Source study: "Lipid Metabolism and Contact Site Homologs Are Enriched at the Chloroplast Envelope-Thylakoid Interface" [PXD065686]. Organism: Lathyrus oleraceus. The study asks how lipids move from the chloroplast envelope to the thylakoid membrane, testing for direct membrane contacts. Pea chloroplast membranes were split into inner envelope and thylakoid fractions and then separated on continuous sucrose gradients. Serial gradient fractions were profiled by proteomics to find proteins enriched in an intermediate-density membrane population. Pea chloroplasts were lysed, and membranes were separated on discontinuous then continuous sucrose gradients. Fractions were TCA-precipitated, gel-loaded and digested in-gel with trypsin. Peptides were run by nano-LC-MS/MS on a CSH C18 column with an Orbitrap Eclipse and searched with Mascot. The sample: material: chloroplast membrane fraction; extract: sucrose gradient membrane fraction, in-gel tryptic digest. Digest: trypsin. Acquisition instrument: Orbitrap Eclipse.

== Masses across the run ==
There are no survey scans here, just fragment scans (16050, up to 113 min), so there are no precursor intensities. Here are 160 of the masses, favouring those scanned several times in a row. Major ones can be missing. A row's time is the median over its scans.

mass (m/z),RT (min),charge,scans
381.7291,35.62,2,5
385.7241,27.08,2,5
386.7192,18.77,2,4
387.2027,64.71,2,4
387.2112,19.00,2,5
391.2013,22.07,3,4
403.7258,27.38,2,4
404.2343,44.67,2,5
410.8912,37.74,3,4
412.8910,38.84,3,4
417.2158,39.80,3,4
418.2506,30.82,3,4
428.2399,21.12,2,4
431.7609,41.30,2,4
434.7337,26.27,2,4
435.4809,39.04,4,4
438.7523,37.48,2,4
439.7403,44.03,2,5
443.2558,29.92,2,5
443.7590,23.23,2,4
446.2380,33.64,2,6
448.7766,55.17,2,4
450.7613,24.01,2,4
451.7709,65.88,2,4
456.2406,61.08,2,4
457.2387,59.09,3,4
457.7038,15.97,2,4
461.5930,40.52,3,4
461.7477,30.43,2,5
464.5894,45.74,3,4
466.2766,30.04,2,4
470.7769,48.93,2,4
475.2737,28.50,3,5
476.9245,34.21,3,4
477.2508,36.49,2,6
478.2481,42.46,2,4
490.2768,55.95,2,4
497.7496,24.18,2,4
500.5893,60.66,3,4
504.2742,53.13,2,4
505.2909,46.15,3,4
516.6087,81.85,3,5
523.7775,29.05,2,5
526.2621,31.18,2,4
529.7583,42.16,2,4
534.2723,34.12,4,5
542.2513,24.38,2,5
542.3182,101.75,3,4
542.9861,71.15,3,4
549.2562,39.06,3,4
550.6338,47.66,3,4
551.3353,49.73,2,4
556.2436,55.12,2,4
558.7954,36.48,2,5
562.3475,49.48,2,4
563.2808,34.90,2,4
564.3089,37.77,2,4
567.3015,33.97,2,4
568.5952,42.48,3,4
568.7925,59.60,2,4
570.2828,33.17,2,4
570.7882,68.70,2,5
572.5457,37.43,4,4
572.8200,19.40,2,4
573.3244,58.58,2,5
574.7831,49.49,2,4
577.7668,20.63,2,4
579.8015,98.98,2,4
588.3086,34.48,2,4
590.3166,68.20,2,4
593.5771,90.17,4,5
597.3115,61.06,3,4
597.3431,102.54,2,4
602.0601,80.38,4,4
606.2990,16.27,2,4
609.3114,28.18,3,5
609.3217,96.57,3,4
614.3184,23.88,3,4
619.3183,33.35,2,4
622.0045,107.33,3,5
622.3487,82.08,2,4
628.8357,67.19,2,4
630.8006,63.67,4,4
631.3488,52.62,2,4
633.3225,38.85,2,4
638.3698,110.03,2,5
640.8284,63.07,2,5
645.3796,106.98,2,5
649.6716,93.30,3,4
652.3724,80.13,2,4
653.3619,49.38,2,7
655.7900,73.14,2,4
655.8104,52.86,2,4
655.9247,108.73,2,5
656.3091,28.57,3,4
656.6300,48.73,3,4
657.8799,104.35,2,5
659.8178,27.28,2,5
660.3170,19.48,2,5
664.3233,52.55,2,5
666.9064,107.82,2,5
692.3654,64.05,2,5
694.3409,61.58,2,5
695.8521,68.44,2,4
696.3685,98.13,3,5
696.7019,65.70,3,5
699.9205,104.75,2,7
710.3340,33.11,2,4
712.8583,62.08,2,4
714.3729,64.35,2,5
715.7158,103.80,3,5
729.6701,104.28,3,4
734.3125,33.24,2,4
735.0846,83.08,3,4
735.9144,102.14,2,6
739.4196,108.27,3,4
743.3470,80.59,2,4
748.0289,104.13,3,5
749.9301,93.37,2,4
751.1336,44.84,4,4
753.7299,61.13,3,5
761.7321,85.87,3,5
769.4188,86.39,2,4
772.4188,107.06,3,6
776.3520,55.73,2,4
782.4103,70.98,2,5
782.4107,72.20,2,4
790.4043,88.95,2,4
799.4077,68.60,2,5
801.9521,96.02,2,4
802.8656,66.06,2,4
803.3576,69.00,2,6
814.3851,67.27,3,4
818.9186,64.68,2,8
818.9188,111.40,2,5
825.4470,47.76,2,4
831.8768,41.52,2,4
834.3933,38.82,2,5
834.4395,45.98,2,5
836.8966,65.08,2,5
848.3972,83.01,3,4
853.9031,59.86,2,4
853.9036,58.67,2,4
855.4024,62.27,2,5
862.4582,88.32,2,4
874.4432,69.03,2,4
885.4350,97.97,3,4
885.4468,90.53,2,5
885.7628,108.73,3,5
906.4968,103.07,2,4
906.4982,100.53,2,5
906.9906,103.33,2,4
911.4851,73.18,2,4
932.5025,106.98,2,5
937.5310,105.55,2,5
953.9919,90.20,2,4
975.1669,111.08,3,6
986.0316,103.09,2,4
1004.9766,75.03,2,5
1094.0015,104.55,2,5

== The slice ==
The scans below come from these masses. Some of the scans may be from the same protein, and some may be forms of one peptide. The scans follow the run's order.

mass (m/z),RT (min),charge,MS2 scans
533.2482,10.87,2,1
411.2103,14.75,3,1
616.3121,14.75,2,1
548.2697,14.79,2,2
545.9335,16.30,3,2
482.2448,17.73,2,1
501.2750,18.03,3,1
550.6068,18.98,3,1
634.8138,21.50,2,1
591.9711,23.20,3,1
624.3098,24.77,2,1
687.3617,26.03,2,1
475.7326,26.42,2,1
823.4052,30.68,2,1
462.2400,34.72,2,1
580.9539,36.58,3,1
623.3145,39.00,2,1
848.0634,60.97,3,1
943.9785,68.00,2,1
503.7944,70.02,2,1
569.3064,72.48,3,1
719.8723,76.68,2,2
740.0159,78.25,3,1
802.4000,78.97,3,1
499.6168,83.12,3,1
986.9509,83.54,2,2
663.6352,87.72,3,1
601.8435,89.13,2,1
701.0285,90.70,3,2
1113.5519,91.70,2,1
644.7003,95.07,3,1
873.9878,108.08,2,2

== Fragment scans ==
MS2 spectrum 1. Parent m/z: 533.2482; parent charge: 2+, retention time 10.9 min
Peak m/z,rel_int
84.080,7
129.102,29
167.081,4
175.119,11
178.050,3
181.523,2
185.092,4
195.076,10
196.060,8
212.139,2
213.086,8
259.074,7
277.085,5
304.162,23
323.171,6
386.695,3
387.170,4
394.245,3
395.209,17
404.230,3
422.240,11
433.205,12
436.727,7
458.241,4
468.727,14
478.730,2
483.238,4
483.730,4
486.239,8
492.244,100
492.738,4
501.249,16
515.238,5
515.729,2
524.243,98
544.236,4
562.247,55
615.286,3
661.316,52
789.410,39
Best candidate: EM(ox)KVEEER
Confidence in the match: high
Peaks accounted for:
y1: 175.119
y2: 304.162
y3: 433.205
y4: 562.247
y5: 661.316
y6: 789.410
y6++: 395.209
y7++: 468.727
b2: 277.085
y4-H2O: 544.236
y6-NH3++: 386.695
y7-CH4SO++: 436.727
b2-CH4SO: 213.086
b2-H2O: 259.074
b3-H2O: 387.170
b4-H2O: 486.239
b5-H2O: 615.286
parent-CH4SO++: 501.249
parent-H2O++: 524.243
Imm-K-NH3: 84.080

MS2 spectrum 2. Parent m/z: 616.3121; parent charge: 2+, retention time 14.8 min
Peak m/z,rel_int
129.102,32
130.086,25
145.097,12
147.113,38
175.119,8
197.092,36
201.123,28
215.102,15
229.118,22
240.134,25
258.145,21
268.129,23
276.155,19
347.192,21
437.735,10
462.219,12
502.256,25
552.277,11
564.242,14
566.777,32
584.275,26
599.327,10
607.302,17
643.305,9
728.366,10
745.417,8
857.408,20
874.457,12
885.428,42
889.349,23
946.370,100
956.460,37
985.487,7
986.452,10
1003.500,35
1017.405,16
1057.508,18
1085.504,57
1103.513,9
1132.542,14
Best candidate: VEEERIEAEK
Confidence in the match: high
Peaks accounted for:
y1: 147.113
y2: 276.155
y3: 347.192
y6: 745.417
y7: 874.457
y7++: 437.735
y8: 1003.500
y8++: 502.256
y9: 1132.542
y9++: 566.777
b2: 229.118
b5: 643.305
b7: 885.428
b8: 956.460
b9: 1085.504
y1-H2O: 129.102
y1-NH3: 130.086
y2-H2O: 258.145
y8-H2O: 985.487
a2: 201.123
a9: 1057.508
parent-H2O++: 607.302

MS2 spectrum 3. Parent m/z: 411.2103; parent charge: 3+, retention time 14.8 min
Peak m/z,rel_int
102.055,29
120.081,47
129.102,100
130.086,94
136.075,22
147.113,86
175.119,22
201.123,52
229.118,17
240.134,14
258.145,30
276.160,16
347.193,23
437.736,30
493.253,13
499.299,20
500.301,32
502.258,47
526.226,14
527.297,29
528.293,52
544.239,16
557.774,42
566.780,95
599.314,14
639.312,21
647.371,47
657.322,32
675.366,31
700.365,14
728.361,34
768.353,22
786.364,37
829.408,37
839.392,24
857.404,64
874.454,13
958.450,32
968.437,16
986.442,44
The same neutral mass as scan 2, at another charge and at about the same time. Shared peaks include that scan's b2, y1, y2, y3, y7, y7++, y8++ and y9++.
Best candidate: VEEERIEAEK
Confidence in the match: high
Peaks accounted for:
y1: 147.113
y2: 276.160
y3: 347.193
y7: 874.454
y7++: 437.736
y8++: 502.258
y9++: 566.780
b2: 229.118
y1-H2O: 129.102
y1-NH3: 130.086
y2-H2O: 258.145
y8-H2O++: 493.253
y9-H2O++: 557.774
a2: 201.123
int. EEER: 544.239
Imm-E: 102.055

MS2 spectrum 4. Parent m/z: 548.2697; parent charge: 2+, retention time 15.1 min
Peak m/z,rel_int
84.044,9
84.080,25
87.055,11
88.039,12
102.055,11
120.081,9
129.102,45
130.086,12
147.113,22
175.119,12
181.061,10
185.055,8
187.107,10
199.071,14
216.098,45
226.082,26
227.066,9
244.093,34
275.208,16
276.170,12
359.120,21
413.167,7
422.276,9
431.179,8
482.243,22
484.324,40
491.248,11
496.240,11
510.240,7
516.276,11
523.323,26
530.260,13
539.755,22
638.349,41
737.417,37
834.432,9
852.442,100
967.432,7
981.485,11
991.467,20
Best candidate: NEDVDTFKK
Confidence in the match: high
Peaks accounted for:
y1: 147.113
y2: 275.208
y3: 422.276
y4: 523.323
y5: 638.349
y6: 737.417
y7: 852.442
y8: 981.485
y8++: 491.248
b2: 244.093
b3: 359.120
y1-H2O: 129.102
y1-NH3: 130.086
y7-H2O: 834.432
y8-H2O++: 482.243
b2-H2O: 226.082
b2-NH3: 227.066
a1: 87.055
a2: 216.098
parent-NH3++: 539.755
int. FK: 276.170
int. DVDT: 431.179
Imm-E-H2O: 84.044
Imm-K-NH3: 84.080
Imm-D: 88.039
Imm-E: 102.055
Imm-F: 120.081

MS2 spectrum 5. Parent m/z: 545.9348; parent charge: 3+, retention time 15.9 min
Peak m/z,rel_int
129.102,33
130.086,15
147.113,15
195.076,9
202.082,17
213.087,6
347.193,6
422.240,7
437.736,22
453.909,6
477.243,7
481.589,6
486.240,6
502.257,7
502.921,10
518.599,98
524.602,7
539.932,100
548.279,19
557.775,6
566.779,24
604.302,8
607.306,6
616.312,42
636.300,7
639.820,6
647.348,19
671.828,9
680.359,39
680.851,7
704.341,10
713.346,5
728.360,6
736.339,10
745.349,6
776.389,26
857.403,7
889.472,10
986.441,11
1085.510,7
Compared with scan 2, this peptide measures about 404.17 Da heavier. The peaks in common include that scan's y1, y3, y7++, y8++ and y9++.
Best candidate: EM(ox)KVEEERIEAEK
Confidence in the match: high
Peaks accounted for:
y1: 147.113
y3: 347.193
y7++: 437.736
y8++: 502.257
y9++: 566.779
y10++: 616.312
y11++: 680.359
y11+++: 453.909
y12+++: 502.921
b12++: 745.349
y1-H2O: 129.102
y1-NH3: 130.086
y9-H2O++: 557.775
y10-H2O++: 607.306
b2-CH4SO: 213.087
b4-H2O: 486.240
b10-H2O++: 636.300
b12-H2O++: 736.339
parent-CH4SO+++: 524.602
parent-H2O+++: 539.932
Probable co-eluting peptide: SNIEVASSQR (2+), giving b2 202.082, y4 477.243, y5 548.279, y6 647.348, y7 776.389, y8 889.472

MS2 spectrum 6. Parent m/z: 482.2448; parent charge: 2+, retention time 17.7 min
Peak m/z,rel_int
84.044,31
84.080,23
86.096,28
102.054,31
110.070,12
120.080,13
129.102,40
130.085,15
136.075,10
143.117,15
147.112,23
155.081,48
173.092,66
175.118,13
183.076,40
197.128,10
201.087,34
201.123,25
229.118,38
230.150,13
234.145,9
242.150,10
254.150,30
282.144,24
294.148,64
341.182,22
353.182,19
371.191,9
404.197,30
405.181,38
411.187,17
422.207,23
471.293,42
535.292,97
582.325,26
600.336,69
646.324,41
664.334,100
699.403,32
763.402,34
Best candidate: EAVELQM(ox)K
Confidence in the match: high
Peaks accounted for:
y1: 147.112
y2: 294.148
y3: 422.207
y4: 535.292
y5: 664.334
y6: 763.402
b2: 201.087
y1-H2O: 129.102
y1-NH3: 130.085
y2-CH4SO: 230.150
y3-H2O: 404.197
y3-NH3: 405.181
y4-CH4SO: 471.293
y5-CH4SO: 600.336
y5-H2O: 646.324
y6-CH4SO: 699.403
b2-H2O: 183.076
b3-H2O: 282.144
b4-H2O: 411.187
a1: 102.054
a2: 173.092
int. VE-CO: 201.123
int. VE: 229.118
int. LQ: 242.150
int. ELQ-H2O: 353.182
int. ELQ: 371.191
Imm-E-H2O: 84.044
Imm-K-NH3: 84.080
Imm-L/I: 86.096

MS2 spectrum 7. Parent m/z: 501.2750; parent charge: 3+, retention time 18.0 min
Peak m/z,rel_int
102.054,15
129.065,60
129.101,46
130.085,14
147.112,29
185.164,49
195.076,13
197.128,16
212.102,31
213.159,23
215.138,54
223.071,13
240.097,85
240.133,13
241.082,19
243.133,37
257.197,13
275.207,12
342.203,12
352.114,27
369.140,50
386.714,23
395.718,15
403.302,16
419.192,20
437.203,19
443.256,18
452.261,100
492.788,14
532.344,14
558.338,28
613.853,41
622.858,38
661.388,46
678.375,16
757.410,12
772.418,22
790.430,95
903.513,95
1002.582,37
Best candidate: EQEIVLEEEKKK
Confidence in the match: high
Peaks accounted for:
y1: 147.112
y2: 275.207
y3: 403.302
y4: 532.344
y5: 661.388
y6: 790.430
y6++: 395.718
y7: 903.513
y7++: 452.261
y8: 1002.582
y9++: 558.338
y10++: 622.858
y1-H2O: 129.101
y1-NH3: 130.085
y2-H2O: 257.197
y6-H2O: 772.418
y6-H2O++: 386.714
y7-H2O++: 443.256
y8-H2O++: 492.788
y10-H2O++: 613.853
y11-NH3++: 678.375
b2-H2O: 240.097
b2-NH3: 241.082
b3-H2O: 369.140
a1: 102.054
int. IV-CO: 185.164
int. IV: 213.159
int. EI-CO: 215.138
int. EI: 243.133
int. EIV: 342.203

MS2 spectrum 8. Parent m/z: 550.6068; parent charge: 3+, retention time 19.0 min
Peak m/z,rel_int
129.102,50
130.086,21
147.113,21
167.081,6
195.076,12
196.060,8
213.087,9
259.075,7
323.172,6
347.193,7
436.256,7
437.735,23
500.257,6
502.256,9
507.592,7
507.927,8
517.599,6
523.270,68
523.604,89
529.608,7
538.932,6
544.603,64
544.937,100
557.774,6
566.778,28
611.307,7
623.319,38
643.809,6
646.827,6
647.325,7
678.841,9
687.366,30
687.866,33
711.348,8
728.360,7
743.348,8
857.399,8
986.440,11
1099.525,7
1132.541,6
Best candidate: EM(ox)KIEEERIEAEK
Confidence in the match: high
Peaks accounted for:
y1: 147.113
y3: 347.193
y7++: 437.735
y8++: 502.256
y9: 1132.541
y9++: 566.778
y10++: 623.319
y11++: 687.366
y12+++: 507.592
y1-H2O: 129.102
y1-NH3: 130.086
y9-H2O++: 557.774
b2-CH4SO: 213.087
b2-H2O: 259.075
b4-H2O: 500.257
b12-H2O++: 743.348
parent-H2O+++: 544.603
y12+++ iso1: 507.927
parent-H2O+++ iso1: 544.937
y11++ iso1: 687.866

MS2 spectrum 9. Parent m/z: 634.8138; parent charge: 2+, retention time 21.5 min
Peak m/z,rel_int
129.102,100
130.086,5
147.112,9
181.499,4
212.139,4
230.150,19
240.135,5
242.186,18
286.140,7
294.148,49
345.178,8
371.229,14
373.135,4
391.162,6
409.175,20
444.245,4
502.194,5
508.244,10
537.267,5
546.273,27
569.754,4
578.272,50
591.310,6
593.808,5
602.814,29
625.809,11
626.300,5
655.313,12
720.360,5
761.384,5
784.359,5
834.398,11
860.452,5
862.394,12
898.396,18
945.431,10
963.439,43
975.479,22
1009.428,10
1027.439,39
Best candidate: IKENEFVDM(ox)K
Confidence in the match: high
Peaks accounted for:
y1: 147.112
y2: 294.148
y3: 409.175
y4: 508.244
y5: 655.313
y6: 784.359
y7: 898.396
y8: 1027.439
y9++: 578.272
b2: 242.186
b3: 371.229
b6: 761.384
b7: 860.452
b8: 975.479
y1-H2O: 129.102
y1-NH3: 130.086
y2-CH4SO: 230.150
y3-CH4SO: 345.178
y3-H2O: 391.162
y4-CH4SO: 444.245
y5-CH4SO: 591.310
y6-CH4SO: 720.360
y7-CH4SO: 834.398
y8-CH4SO: 963.439
y8-H2O: 1009.428
y9-CH4SO++: 546.273
y9-NH3++: 569.754
parent-CH4SO++: 602.814
parent-H2O++: 625.809
parent-NH3++: 626.300
int. ENE: 373.135

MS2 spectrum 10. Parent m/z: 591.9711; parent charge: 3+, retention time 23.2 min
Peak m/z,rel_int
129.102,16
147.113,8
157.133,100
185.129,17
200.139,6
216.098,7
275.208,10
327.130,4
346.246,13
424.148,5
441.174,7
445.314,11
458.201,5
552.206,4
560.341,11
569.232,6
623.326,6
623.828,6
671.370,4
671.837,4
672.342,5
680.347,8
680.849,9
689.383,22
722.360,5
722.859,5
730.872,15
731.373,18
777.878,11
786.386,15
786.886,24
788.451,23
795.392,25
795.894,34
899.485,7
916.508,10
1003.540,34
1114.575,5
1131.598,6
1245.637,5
Best candidate: AIETNNQSQVEDVAKK
Confidence in the match: high
Peaks accounted for:
y1: 147.113
y2: 275.208
y3: 346.246
y4: 445.314
y5: 560.341
y6: 689.383
y7: 788.451
y8: 916.508
y9: 1003.540
y10: 1131.598
y11: 1245.637
y11++: 623.326
y12++: 680.347
y13++: 730.872
y14++: 795.392
b2: 185.129
y1-H2O: 129.102
y6-H2O: 671.370
y8-NH3: 899.485
y10-NH3: 1114.575
y12-NH3++: 671.837
y13-NH3++: 722.360
y14-H2O++: 786.386
y14-NH3++: 786.886
a2: 157.133
int. AK: 200.139
int. TN: 216.098
int. TNNQ: 458.201
y11++ iso1: 623.828
y12-NH3++ iso1: 672.342
y12++ iso1: 680.849
y13-NH3++ iso1: 722.859
y13++ iso1: 731.373
y14++ iso1: 795.894

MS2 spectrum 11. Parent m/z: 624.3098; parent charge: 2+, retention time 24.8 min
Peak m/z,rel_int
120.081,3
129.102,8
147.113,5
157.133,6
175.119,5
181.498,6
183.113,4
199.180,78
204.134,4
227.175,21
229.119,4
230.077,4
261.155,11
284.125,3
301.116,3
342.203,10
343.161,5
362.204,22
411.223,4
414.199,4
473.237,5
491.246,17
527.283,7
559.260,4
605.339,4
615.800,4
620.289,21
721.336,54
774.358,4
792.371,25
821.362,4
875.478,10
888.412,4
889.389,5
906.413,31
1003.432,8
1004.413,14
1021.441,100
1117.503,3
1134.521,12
Best candidate: LLDNATEETGGK
Confidence in the match: high
Peaks accounted for:
y1: 147.113
y2: 204.134
y3: 261.155
y4: 362.204
y5: 491.246
y6: 620.289
y7: 721.336
y8: 792.371
y9: 906.413
y10: 1021.441
y11: 1134.521
b2: 227.175
b3: 342.203
b5: 527.283
y1-H2O: 129.102
y5-H2O: 473.237
y8-H2O: 774.358
y9-H2O: 888.412
y9-NH3: 889.389
y10-H2O: 1003.432
y10-NH3: 1004.413
y11-NH3: 1117.503
y11-NH3++: 559.260
a2: 199.180
parent-NH3++: 615.800
int. LD: 229.119
int. DN: 230.077
int. DNA: 301.116
int. LDN: 343.161
int. LDNA: 414.199

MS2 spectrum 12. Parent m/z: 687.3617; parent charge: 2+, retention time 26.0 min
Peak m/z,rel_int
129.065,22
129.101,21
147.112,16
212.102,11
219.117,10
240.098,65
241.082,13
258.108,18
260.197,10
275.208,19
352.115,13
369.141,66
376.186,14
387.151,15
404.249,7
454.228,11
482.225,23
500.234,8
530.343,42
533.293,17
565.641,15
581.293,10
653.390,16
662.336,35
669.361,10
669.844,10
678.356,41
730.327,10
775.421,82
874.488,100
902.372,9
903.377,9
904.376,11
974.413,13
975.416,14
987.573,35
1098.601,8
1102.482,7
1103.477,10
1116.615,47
Relative to scan 7, the neutral mass is about 128.09 Da lighter. The peaks in common include scan 7's y1 and y2. Moved by the same mass: scan 7's y4 to 404.249 (y3 here), y5 to 533.293 (y4 here), y6 to 662.336 (y5 here), y7 to 775.421 (y6 here), y8 to 874.488 (y7 here).
Best candidate: EQEIVLEEEKK
Confidence in the match: high
Peaks accounted for:
y1: 147.112
y2: 275.208
y3: 404.249
y4: 533.293
y5: 662.336
y6: 775.421
y7: 874.488
y8: 987.573
y9: 1116.615
b2: 258.108
b3: 387.151
b4: 500.234
y1-H2O: 129.101
y9-H2O: 1098.601
b2-H2O: 240.098
b2-NH3: 241.082
b3-H2O: 369.141
b4-H2O: 482.225
b5-H2O: 581.293
parent-H2O++: 678.356

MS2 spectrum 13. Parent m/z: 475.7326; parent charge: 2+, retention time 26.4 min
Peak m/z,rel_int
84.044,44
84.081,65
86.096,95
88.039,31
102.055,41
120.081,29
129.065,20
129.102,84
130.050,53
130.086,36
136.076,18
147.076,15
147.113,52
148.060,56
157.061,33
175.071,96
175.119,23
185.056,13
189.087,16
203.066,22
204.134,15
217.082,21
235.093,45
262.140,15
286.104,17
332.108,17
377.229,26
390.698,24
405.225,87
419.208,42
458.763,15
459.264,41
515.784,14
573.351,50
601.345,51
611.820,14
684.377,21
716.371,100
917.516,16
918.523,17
Best candidate: RTFPVDSE
Confidence in the match: high
Peaks accounted for:
y1: 148.060
y2: 235.093
b3: 405.225
b5: 601.345
b6: 716.371
y1-H2O: 130.050
y2-H2O: 217.082
y3-H2O: 332.108
a3: 377.229
a5: 573.351
Imm-E-H2O: 84.044
Imm-D: 88.039
Imm-E: 102.055
Imm-F: 120.081

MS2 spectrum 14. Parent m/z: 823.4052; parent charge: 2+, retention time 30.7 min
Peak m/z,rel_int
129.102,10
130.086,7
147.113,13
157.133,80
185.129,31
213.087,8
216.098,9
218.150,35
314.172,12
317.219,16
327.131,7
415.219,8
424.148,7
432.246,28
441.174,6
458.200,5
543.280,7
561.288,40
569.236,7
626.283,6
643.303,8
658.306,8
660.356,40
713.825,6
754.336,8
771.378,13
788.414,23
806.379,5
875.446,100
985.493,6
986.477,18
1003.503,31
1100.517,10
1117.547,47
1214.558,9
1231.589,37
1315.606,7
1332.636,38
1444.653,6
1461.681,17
Compared with scan 10, this peptide measures about 128.10 Da lighter. The peaks in common include that scan's b2 and y1. Shifted by that mass: that scan's y3 to 218.150 (y2 here), y4 to 317.219 (y3 here), y5 to 432.246 (y4 here), y6 to 561.288 (y5 here), y7 to 660.356 (y6 here).
Best candidate: AIETNNQSQVEDVAK
Confidence in the match: high
Peaks accounted for:
y1: 147.113
y2: 218.150
y3: 317.219
y4: 432.246
y5: 561.288
y6: 660.356
y7: 788.414
y8: 875.446
y9: 1003.503
y10: 1117.547
y11: 1231.589
y12: 1332.636
y13: 1461.681
b2: 185.129
b3: 314.172
b4: 415.219
b6: 643.303
b11: 1214.558
y1-H2O: 129.102
y1-NH3: 130.086
y5-H2O: 543.280
y9-H2O: 985.493
y9-NH3: 986.477
y10-NH3: 1100.517
y12-NH3: 1315.606
y12-NH3++: 658.306
y13-NH3: 1444.653
b6-NH3: 626.283
b7-NH3: 754.336
a2: 157.133
int. TN: 216.098
int. TNNQ: 458.200

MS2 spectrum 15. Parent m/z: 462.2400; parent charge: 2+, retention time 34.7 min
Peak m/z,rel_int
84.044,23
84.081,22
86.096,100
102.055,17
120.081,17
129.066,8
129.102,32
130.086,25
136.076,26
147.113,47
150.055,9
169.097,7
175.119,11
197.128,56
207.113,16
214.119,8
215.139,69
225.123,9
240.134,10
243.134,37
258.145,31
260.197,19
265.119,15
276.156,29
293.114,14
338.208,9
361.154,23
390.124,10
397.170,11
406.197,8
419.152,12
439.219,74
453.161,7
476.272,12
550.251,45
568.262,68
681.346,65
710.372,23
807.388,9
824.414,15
Best candidate: ELLEYEK
Confidence in the match: high
Peaks accounted for:
y1: 147.113
y2: 276.156
y3: 439.219
y4: 568.262
y5: 681.346
b2: 243.134
y1-H2O: 129.102
y1-NH3: 130.086
y2-H2O: 258.145
y4-H2O: 550.251
b2-H2O: 225.123
b3-H2O: 338.208
a1: 102.055
a2: 215.139
int. EY-CO: 265.119
int. EY: 293.114
int. LEY: 406.197
Imm-E-H2O: 84.044
Imm-K-NH3: 84.081
Imm-L/I: 86.096
Imm-Y: 136.076

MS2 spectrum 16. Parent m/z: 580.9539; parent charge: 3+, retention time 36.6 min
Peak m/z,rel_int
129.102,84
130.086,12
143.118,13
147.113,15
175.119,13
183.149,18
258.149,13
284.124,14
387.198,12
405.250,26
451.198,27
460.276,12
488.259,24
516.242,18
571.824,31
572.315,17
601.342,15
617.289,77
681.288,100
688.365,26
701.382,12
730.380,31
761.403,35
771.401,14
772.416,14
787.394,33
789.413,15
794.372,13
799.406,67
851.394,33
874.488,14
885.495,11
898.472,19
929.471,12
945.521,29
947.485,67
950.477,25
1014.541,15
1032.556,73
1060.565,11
Best candidate: KLYPGETTGITEEM(ox)R
Confidence in the match: high
Peaks accounted for:
y1: 175.119
y3: 451.198
y5: 681.288
y6: 794.372
y7: 851.394
b3: 405.250
b6: 688.365
b7: 789.413
b9: 947.485
b10: 1060.565
y3-CH4SO: 387.198
y4-CH4SO: 516.242
y5-CH4SO: 617.289
y7-CH4SO: 787.394
b7-H2O: 771.401
b9-H2O: 929.471
int. PGE: 284.124

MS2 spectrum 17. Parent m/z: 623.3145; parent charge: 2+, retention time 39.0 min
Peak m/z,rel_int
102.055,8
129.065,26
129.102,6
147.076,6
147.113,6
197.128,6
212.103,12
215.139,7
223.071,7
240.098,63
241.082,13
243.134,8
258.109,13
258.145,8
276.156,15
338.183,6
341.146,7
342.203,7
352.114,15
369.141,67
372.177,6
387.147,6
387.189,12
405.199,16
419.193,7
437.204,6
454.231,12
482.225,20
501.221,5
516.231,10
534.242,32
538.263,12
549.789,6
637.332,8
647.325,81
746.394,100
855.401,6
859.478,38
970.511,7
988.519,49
Against scan 12, the neutral mass is about 128.09 Da lighter. Shared peaks include that scan's b2, b3 and y1. Moved by the same mass: scan 12's y3 to 276.156 (y2 here), y4 to 405.199 (y3 here), y5 to 534.242 (y4 here), y6 to 647.325 (y5 here), y7 to 746.394 (y6 here).
Best candidate: EQEIVLEEEK
Confidence in the match: high
Peaks accounted for:
y1: 147.113
y2: 276.156
y3: 405.199
y4: 534.242
y5: 647.325
y6: 746.394
y7: 859.478
y8: 988.519
b2: 258.109
b3: 387.147
y1-H2O: 129.102
y2-H2O: 258.145
y3-H2O: 387.189
y4-H2O: 516.231
y8-H2O: 970.511
y9-H2O++: 549.789
b2-H2O: 240.098
b2-NH3: 241.082
b3-H2O: 369.141
b4-H2O: 482.225
a1: 102.055
int. EI-CO: 215.139
int. EI: 243.134
int. EIV: 342.203
int. LEE: 372.177
int. LEEE: 501.221

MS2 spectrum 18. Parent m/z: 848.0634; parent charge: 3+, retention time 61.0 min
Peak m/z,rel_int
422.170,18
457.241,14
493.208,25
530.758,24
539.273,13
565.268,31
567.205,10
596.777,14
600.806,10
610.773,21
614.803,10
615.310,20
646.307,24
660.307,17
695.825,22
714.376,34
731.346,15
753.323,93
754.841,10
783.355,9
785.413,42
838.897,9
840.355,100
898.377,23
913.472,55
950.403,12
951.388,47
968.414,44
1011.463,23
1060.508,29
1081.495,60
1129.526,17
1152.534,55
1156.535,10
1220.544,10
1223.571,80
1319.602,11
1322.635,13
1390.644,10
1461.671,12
Best candidate: ISREEVAQM(ox)C(cam)VAALQSPYAC(cam)DK
Confidence in the match: high
Peaks accounted for:
y3: 422.170
y4: 493.208
y6: 753.323
y7: 840.355
y8: 968.414
y9: 1081.495
y10: 1152.534
y11: 1223.571
y12: 1322.635
b5: 615.310
b6: 714.376
b7: 785.413
b8: 913.472
b8++: 457.241
b9: 1060.508
b9++: 530.758
b10: 1220.544
b10++: 610.773
b11: 1319.602
b11++: 660.307
b12: 1390.644
b12++: 695.825
b13: 1461.671
b13++: 731.346
y8-H2O: 950.403
y8-NH3: 951.388
b10-CH4SO: 1156.535

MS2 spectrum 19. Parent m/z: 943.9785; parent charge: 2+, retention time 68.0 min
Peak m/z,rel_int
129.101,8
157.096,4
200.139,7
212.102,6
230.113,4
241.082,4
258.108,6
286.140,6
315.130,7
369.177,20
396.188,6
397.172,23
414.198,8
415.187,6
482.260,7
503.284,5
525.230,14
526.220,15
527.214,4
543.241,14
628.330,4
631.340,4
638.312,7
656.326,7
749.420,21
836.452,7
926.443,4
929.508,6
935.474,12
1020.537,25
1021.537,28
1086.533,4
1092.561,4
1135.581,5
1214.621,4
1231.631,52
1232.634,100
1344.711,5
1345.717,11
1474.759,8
Best candidate: QEGVEIPNPSSPGITYAK
Confidence in the match: high
Peaks accounted for:
y4: 482.260
y7: 749.420
y8: 836.452
y10: 1020.537
y12: 1231.631
y13: 1344.711
b2: 258.108
b3: 315.130
b4: 414.198
b5: 543.241
b6: 656.326
y1-H2O: 129.101
y2-H2O: 200.139
b2-NH3: 241.082
b4-H2O: 396.188
b4-NH3: 397.172
b5-H2O: 525.230
b5-NH3: 526.220
b6-H2O: 638.312
a2: 230.113
a6: 628.330
parent-NH3++: 935.474
int. GV: 157.096
int. PN: 212.102
int. EGV: 286.140
int. PSSP: 369.177
y10 iso1: 1021.537

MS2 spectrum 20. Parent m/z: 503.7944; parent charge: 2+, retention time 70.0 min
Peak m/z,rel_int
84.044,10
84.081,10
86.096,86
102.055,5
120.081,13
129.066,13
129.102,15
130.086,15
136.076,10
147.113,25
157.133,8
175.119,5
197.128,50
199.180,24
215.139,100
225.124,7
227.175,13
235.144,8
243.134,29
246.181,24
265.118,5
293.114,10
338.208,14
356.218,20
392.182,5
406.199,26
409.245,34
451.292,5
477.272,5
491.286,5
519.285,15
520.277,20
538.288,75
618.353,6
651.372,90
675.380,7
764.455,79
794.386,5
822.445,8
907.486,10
Best candidate: EILLEYVK
Confidence in the match: high
Peaks accounted for:
y1: 147.113
y2: 246.181
y3: 409.245
y4: 538.288
y5: 651.372
y6: 764.455
b2: 243.134
b3: 356.218
y1-H2O: 129.102
y1-NH3: 130.086
y4-H2O: 520.277
b2-H2O: 225.124
b3-H2O: 338.208
b4-H2O: 451.292
a1: 102.055
a2: 215.139
int. IL-CO: 199.180
int. IL: 227.175
int. EY-CO: 265.118
int. EY: 293.114
int. EYV: 392.182
int. LEY: 406.199
int. LLEY: 519.285
Imm-E-H2O: 84.044
Imm-K-NH3: 84.081
Imm-L/I: 86.096
Imm-Y: 136.076

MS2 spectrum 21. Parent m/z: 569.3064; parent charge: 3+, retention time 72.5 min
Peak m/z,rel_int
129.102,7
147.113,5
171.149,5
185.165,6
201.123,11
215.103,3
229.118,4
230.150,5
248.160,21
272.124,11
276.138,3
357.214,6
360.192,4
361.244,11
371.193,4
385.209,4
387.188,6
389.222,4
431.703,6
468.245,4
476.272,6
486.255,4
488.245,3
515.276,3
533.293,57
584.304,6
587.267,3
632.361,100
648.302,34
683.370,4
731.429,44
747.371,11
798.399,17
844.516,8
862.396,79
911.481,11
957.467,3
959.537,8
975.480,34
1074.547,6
Best candidate: KM(ox)LGSDVDLVVGDITK
Confidence in the match: high
Peaks accounted for:
y1: 147.113
y2: 248.160
y3: 361.244
y4: 476.272
y5: 533.293
y6: 632.361
y7: 731.429
y8: 844.516
y9: 959.537
b2: 276.138
b3: 389.222
b6: 648.302
b7: 747.371
b8: 862.396
b8++: 431.703
b9: 975.480
b9++: 488.245
b10: 1074.547
y1-H2O: 129.102
y2-H2O: 230.150
y7-H2O++: 357.214
b6-CH4SO: 584.304
b7-CH4SO: 683.370
b8-CH4SO: 798.399
b9-CH4SO: 911.481
b9-H2O: 957.467
int. DL-CO: 201.123
int. DV: 215.103
int. DL: 229.118
int. VGD: 272.124
int. VVGD: 371.193
int. VGDI: 385.209
int. GDIT: 387.188

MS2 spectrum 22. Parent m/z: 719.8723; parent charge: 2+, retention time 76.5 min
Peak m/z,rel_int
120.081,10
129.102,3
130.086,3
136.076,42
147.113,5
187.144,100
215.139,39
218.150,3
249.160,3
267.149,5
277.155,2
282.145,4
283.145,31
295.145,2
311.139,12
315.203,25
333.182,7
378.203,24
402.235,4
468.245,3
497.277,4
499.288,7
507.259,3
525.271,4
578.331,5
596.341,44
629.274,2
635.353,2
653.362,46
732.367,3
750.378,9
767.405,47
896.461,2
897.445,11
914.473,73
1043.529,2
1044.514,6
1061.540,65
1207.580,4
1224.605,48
Best candidate: TLYFFNGPPSPAK
Confidence in the match: high
Peaks accounted for:
y1: 147.113
y2: 218.150
y3: 315.203
y4: 402.235
y5: 499.288
y6: 596.341
y7: 653.362
y8: 767.405
y9: 914.473
y10: 1061.540
y11: 1224.605
b2: 215.139
b3: 378.203
b4: 525.271
y1-H2O: 129.102
y1-NH3: 130.086
y6-H2O: 578.331
y7-H2O: 635.353
y8-NH3: 750.378
y9-H2O: 896.461
y9-NH3: 897.445
y10-H2O: 1043.529
y10-NH3: 1044.514
y11-NH3: 1207.580
b4-H2O: 507.259
a2: 187.144
a4: 497.277
int. LY-CO: 249.160
int. FF-CO: 267.149
int. LY: 277.155
int. PPS: 282.145
int. YF-CO: 283.145
int. FF: 295.145
int. YF: 311.139
Imm-F: 120.081
Imm-Y: 136.076

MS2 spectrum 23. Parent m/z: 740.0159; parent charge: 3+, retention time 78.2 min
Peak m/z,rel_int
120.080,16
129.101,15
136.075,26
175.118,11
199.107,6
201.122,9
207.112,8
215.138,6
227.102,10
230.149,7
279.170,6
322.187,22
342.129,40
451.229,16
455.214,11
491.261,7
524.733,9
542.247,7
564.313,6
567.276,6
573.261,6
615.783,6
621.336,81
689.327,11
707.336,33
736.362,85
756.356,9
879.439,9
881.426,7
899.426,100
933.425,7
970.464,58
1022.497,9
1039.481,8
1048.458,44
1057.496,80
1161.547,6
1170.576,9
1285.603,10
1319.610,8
Best candidate: TKNFSEPEDLSAYDGLEFR
Confidence in the match: high
Peaks accounted for:
y1: 175.118
y2: 322.187
y3: 451.229
y4: 564.313
y5: 621.336
y6: 736.362
y7: 899.426
y8: 970.464
y9: 1057.496
y10: 1170.576
y11: 1285.603
y13++: 756.356
b2: 230.149
b4: 491.261
b6: 707.336
b8: 933.425
b9: 1048.458
b9++: 524.733
b10: 1161.547
b12: 1319.610
y9-H2O: 1039.481
b6-H2O: 689.327
b11-H2O++: 615.783
int. EP-CO: 199.107
int. LS: 201.122
int. EP: 227.102
int. PED: 342.129
int. PEDL: 455.214
int. PEDLS: 542.247
Imm-F: 120.080
Imm-Y: 136.075

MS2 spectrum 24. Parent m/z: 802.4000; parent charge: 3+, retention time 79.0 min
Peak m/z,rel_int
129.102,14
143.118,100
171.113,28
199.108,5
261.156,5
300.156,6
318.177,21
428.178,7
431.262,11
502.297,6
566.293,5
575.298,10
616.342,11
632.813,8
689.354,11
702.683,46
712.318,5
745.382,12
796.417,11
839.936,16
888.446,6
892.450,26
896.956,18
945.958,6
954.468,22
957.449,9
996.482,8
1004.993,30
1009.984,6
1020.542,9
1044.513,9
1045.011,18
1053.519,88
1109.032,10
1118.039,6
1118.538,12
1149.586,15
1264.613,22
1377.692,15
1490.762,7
Best candidate: GIEPTDNSTLLDEKFENALGNK
Confidence in the match: high
Peaks accounted for:
y2: 261.156
y3: 318.177
y4: 431.262
y5: 502.297
y6: 616.342
y7: 745.382
y8: 892.450
y9: 1020.542
y10: 1149.586
y10++: 575.298
y11: 1264.613
y11++: 632.813
y12: 1377.692
y12++: 689.354
y14++: 796.417
y15++: 839.936
y16++: 896.956
y17++: 954.468
y18++: 1004.993
y19++: 1053.519
y19+++: 702.683
y20++: 1118.039
b2: 171.113
b3: 300.156
b19++: 1044.513
y1-H2O: 129.102
y10-H2O++: 566.293
y16-NH3++: 888.446
y17-NH3++: 945.958
y18-NH3++: 996.482
y19-NH3++: 1045.011
y20-H2O++: 1109.032
a2: 143.118
int. PT: 199.108
int. PTDN: 428.178
y20++ iso1: 1118.538

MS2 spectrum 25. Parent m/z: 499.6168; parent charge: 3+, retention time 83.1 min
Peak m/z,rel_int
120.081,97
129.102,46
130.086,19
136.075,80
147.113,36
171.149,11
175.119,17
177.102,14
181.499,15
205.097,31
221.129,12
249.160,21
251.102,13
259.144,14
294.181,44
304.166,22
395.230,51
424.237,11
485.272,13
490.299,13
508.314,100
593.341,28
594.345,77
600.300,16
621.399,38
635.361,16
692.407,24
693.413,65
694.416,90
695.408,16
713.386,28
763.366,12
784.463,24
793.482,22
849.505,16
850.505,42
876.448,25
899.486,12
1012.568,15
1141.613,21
Best candidate: LNKELDYILTFK
Confidence in the match: high
Peaks accounted for:
y1: 147.113
y2: 294.181
y3: 395.230
y4: 508.314
y5: 621.399
y6: 784.463
y7: 899.486
y8: 1012.568
y9: 1141.613
y10++: 635.361
b4: 485.272
b6: 713.386
b7: 876.448
y1-H2O: 129.102
y1-NH3: 130.086
y4-H2O: 490.299
Imm-F: 120.081
Imm-Y: 136.075

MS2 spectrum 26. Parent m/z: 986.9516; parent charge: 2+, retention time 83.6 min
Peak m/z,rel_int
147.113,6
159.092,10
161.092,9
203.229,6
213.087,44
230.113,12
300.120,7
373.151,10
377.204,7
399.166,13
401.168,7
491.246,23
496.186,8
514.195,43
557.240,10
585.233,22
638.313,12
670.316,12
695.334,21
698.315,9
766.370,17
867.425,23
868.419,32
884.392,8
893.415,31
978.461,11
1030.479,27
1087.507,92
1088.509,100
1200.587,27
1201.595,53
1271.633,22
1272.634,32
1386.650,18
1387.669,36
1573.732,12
Best candidate: TSPDWDALGYTAGFNTEK
Confidence in the match: high
Peaks accounted for:
y1: 147.113
y3: 377.204
y4: 491.246
y5: 638.313
y6: 695.334
y7: 766.370
y8: 867.425
y9: 1030.479
y10: 1087.507
y11: 1200.587
y12: 1271.633
y13: 1386.650
b4: 401.168
y16-NH3++: 884.392
a2: 161.092
int. TAG: 230.113
int. SPD: 300.120
int. WDA: 373.151
int. PDW: 399.166
int. PDWD: 514.195
int. PDWDA: 585.233
int. PDWDAL: 698.315
Imm-W: 159.092
y10 iso1: 1088.509
y12 iso1: 1272.634

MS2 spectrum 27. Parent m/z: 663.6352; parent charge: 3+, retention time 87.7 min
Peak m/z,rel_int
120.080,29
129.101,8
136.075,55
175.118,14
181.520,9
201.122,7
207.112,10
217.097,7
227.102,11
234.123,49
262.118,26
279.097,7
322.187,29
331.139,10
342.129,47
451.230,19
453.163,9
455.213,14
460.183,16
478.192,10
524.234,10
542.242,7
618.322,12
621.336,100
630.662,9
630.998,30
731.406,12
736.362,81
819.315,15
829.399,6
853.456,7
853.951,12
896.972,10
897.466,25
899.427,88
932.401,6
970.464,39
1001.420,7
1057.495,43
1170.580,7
Relative to scan 23, the neutral mass is about 229.14 Da lighter. Shared peaks include that scan's y2, y3, y5, y6, y7, y8, y9 and y10. Shifted by that mass: scan 23's b4 to 262.118 (b2 here), b6 to 478.192 (b4 here), b9 to 819.315 (b7 here), b10 to 932.401 (b8 here).
Best candidate: NFSEPEDLSAYDGLEFR
Confidence in the match: high
Peaks accounted for:
y1: 175.118
y2: 322.187
y3: 451.230
y5: 621.336
y6: 736.362
y7: 899.427
y8: 970.464
y9: 1057.495
y10: 1170.580
b2: 262.118
b4: 478.192
b7: 819.315
b8: 932.401
b3-H2O: 331.139
b4-H2O: 460.183
b9-H2O: 1001.420
a2: 234.123
int. LS: 201.122
int. EP: 227.102
int. YD: 279.097
int. PED: 342.129
int. PEDL: 455.213
int. PEDLS: 542.242
Imm-F: 120.080
Imm-Y: 136.075

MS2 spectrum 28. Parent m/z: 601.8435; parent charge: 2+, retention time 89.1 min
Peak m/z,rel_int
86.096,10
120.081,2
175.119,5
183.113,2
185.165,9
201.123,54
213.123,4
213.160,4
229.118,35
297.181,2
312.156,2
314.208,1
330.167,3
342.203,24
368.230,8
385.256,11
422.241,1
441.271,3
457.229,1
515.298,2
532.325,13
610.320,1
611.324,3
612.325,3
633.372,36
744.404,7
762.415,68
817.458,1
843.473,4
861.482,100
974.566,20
Best candidate: DLIVETFPLR
Confidence in the match: high
Peaks accounted for:
y1: 175.119
y3: 385.256
y4: 532.325
y5: 633.372
y6: 762.415
y7: 861.482
y8: 974.566
b2: 229.118
b3: 342.203
b4: 441.271
y3-NH3: 368.230
y4-NH3: 515.298
y6-H2O: 744.404
y7-H2O: 843.473
y7-H2O++: 422.241
a2: 201.123
a3: 314.208
int. IV-CO: 185.165
int. IV: 213.160
int. VET-H2O: 312.156
int. VET: 330.167
Imm-L/I: 86.096
Imm-F: 120.081

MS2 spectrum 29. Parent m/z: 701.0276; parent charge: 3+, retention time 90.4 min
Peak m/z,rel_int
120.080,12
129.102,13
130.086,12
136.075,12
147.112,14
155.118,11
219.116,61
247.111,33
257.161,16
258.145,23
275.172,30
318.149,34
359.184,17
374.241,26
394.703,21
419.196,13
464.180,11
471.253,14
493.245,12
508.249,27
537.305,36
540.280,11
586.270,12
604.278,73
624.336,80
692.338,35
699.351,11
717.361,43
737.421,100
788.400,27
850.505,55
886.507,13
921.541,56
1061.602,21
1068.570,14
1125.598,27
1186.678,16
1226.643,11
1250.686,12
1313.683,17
Best candidate: M(ox)VATGQIASTGM(ox)ALLSYVQK
Confidence in the match: high
Peaks accounted for:
y1: 147.112
y2: 275.172
y3: 374.241
y4: 537.305
y5: 624.336
y6: 737.421
y7: 850.505
y8: 921.541
y9: 1068.570
y10: 1125.598
y11: 1226.643
y12: 1313.683
b2: 247.111
b3: 318.149
b4: 419.196
b6: 604.278
b7: 717.361
b8: 788.400
y1-H2O: 129.102
y1-NH3: 130.086
y2-H2O: 257.161
y2-NH3: 258.145
y10-CH4SO: 1061.602
b6-CH4SO: 540.280
b6-H2O: 586.270
b7-H2O: 699.351
a2: 219.116
Imm-Y: 136.075

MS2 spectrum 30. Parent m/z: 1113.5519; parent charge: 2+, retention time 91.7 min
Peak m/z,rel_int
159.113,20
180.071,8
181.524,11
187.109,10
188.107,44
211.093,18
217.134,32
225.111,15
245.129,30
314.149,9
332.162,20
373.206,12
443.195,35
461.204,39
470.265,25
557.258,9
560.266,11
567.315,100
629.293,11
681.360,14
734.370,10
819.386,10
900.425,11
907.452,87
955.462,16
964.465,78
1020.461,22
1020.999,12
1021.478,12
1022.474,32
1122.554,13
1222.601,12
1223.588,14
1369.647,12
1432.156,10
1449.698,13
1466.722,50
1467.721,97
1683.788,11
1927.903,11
Best candidate: SVIPFSEPFTVDPENPPPEK
Confidence in the match: high
Peaks accounted for:
y3: 373.206
y4: 470.265
y5: 567.315
y6: 681.360
y8: 907.452
y9: 1022.474
y11: 1222.601
y12: 1369.647
y13: 1466.722
b2: 187.109
y13-NH3: 1449.698
y17-NH3++: 955.462
a2: 159.113
int. PF-CO: 217.134
int. PF: 245.129
int. PFS-H2O: 314.149
int. PFS: 332.162
int. PFSE: 461.204

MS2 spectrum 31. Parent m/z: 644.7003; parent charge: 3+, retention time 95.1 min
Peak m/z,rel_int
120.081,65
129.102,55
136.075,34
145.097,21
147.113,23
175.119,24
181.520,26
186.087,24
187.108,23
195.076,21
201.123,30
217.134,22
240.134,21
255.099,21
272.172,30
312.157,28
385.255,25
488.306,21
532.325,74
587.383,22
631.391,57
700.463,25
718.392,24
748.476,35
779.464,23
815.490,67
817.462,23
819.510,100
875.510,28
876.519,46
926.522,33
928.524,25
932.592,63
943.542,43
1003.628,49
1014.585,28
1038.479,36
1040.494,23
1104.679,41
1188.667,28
Best candidate: GKQIFGSVTAQDLVDIIK
Confidence in the match: high
Peaks accounted for:
y1: 147.113
y4: 488.306
y5: 587.383
y6: 700.463
y7: 815.490
y8: 943.542
y9: 1014.585
b7: 718.392
b8: 817.462
y1-H2O: 129.102
y8-NH3: 926.522
Imm-F: 120.081

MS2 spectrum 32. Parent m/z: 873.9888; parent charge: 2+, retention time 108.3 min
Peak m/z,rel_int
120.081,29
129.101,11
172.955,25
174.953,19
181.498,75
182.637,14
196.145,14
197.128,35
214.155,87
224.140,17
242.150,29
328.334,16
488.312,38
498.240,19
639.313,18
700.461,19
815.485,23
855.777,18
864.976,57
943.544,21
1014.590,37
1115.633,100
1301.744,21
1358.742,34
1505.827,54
Relative to scan 31, the neutral mass is about 185.12 Da lighter. The peaks in common include that scan's y4, y6, y7, y8 and y9.
Best candidate: QIFGSVTAQDLVDIIK
Confidence in the match: high
Peaks accounted for:
y4: 488.312
y6: 700.461
y7: 815.485
y8: 943.544
y9: 1014.590
y10: 1115.633
y12: 1301.744
y13: 1358.742
y14: 1505.827
b2: 242.150
y1-H2O: 129.101
b2-H2O: 224.140
a2: 214.155
parent-H2O++: 864.976
Imm-F: 120.081

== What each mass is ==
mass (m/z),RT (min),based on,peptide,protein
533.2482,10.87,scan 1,EM(ox)KVEEER,a variant or close relative of RPL9
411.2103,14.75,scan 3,VEEERIEAEK,a variant or close relative of RPL9
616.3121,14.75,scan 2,VEEERIEAEK,a variant or close relative of RPL9
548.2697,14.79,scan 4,NEDVDTFKK,Uncharacterized protein (A0A9D4XFB2)
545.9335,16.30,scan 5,EM(ox)KVEEERIEAEK,a variant or close relative of RPL9
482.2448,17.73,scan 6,EAVELQM(ox)K,Proteasome subunit alpha type-3 (A0A9D5BF16)
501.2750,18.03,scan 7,EQEIVLEEEKKK,Tocopherol O-methyltransferase (A0A9D4W3I7)
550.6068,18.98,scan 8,EM(ox)KIEEERIEAEK,RPL9
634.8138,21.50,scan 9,IKENEFVDM(ox)K,DUF6821 domain-containing protein (A0A9D5BHD1)
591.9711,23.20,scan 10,AIETNNQSQVEDVAKK,DNA-binding protein PD2 (O04697)
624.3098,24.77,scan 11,LLDNATEETGGK,Isocitrate lyase (A0A9D4Y552)
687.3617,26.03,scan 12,EQEIVLEEEKK,Tocopherol O-methyltransferase (A0A9D4W3I7)
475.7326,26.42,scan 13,RTFPVDSE,AAA+ ATPase domain-containing protein (A0A9D4WPM2)
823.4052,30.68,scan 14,AIETNNQSQVEDVAK,DNA-binding protein PD2 (O04697)
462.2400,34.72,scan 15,ELLEYEK,AAA+ ATPase domain-containing protein (A0A9D4WPM2)
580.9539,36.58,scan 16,KLYPGETTGITEEM(ox)R,Inactive heme oxygenase 2 (A0A9D4W1Y8)
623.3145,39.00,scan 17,EQEIVLEEEK,Tocopherol O-methyltransferase (A0A9D4W3I7)
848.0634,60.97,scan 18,ISREEVAQM(ox)C(cam)VAALQSPYAC(cam)DK,UOS1 (Q8S4X1)
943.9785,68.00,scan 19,QEGVEIPNPSSPGITYAK,Inactive heme oxygenase 2 (A0A9D4W1Y8)
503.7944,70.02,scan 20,EILLEYVK,Uncharacterized protein (A0A9D5ABX6)
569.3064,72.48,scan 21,KM(ox)LGSDVDLVVGDITK,UOS1 (Q8S4X1)
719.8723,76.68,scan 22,TLYFFNGPPSPAK,UOS1 (Q8S4X1)
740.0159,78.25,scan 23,TKNFSEPEDLSAYDGLEFR,UOS1 (Q8S4X1)
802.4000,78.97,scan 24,GIEPTDNSTLLDEKFENALGNK,DNA-binding protein PD2 (O04697)
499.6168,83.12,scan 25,LNKELDYILTFK,UOS1 (Q8S4X1)
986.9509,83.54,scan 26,TSPDWDALGYTAGFNTEK,UOS1 (Q8S4X1)
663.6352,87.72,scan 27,NFSEPEDLSAYDGLEFR,UOS1 (Q8S4X1)
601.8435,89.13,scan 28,DLIVETFPLR,DNA-binding protein PD2 (O04697)
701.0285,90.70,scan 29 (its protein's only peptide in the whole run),M(ox)VATGQIASTGM(ox)ALLSYVQK,Fumarate lyase N-terminal domain-containing protein (A0A9D4VG38) (rests on one peptide)
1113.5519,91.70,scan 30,SVIPFSEPFTVDPENPPPEK,UOS1 (Q8S4X1)
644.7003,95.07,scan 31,GKQIFGSVTAQDLVDIIK,RPL9
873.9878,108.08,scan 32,QIFGSVTAQDLVDIIK,RPL9

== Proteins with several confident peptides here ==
- Scans 1, 2, 3, 5, 8, 31 and 32: 6 peptides of Large ribosomal subunit protein bL9c (RPL9, P11894) or of its close relatives.
- Scans 7, 12 and 17: 3 peptides of Tocopherol O-methyltransferase (KIW84_060660, A0A9D4W3I7). These scans cover residues 56-67 of its 354 residues.
- Scans 10, 14, 24 and 28: 4 peptides of DNA-binding protein PD2 (O04697). These scans cover residues 420-429, 470-491 and 522-537 of its 632 residues.
- Scans 13 and 15: 2 peptides of AAA+ ATPase domain-containing protein (KIW84_052307, A0A9D4WPM2). These scans cover residues 306-312 and 355-362 of its 362 residues.
- Scans 16 and 19: 2 peptides of Inactive heme oxygenase 2 (KIW84_060302, A0A9D4W1Y8). These scans cover residues 65-79 and 170-187 of its 287 residues.
- Scans 18, 21, 22, 23, 25, 26, 27 and 30: 8 peptides of UOS1 (Q8S4X1). These scans cover residues 110-122, 185-200, 341-359, 373-390, 494-505, 548-569 and 575-594 of its 620 residues.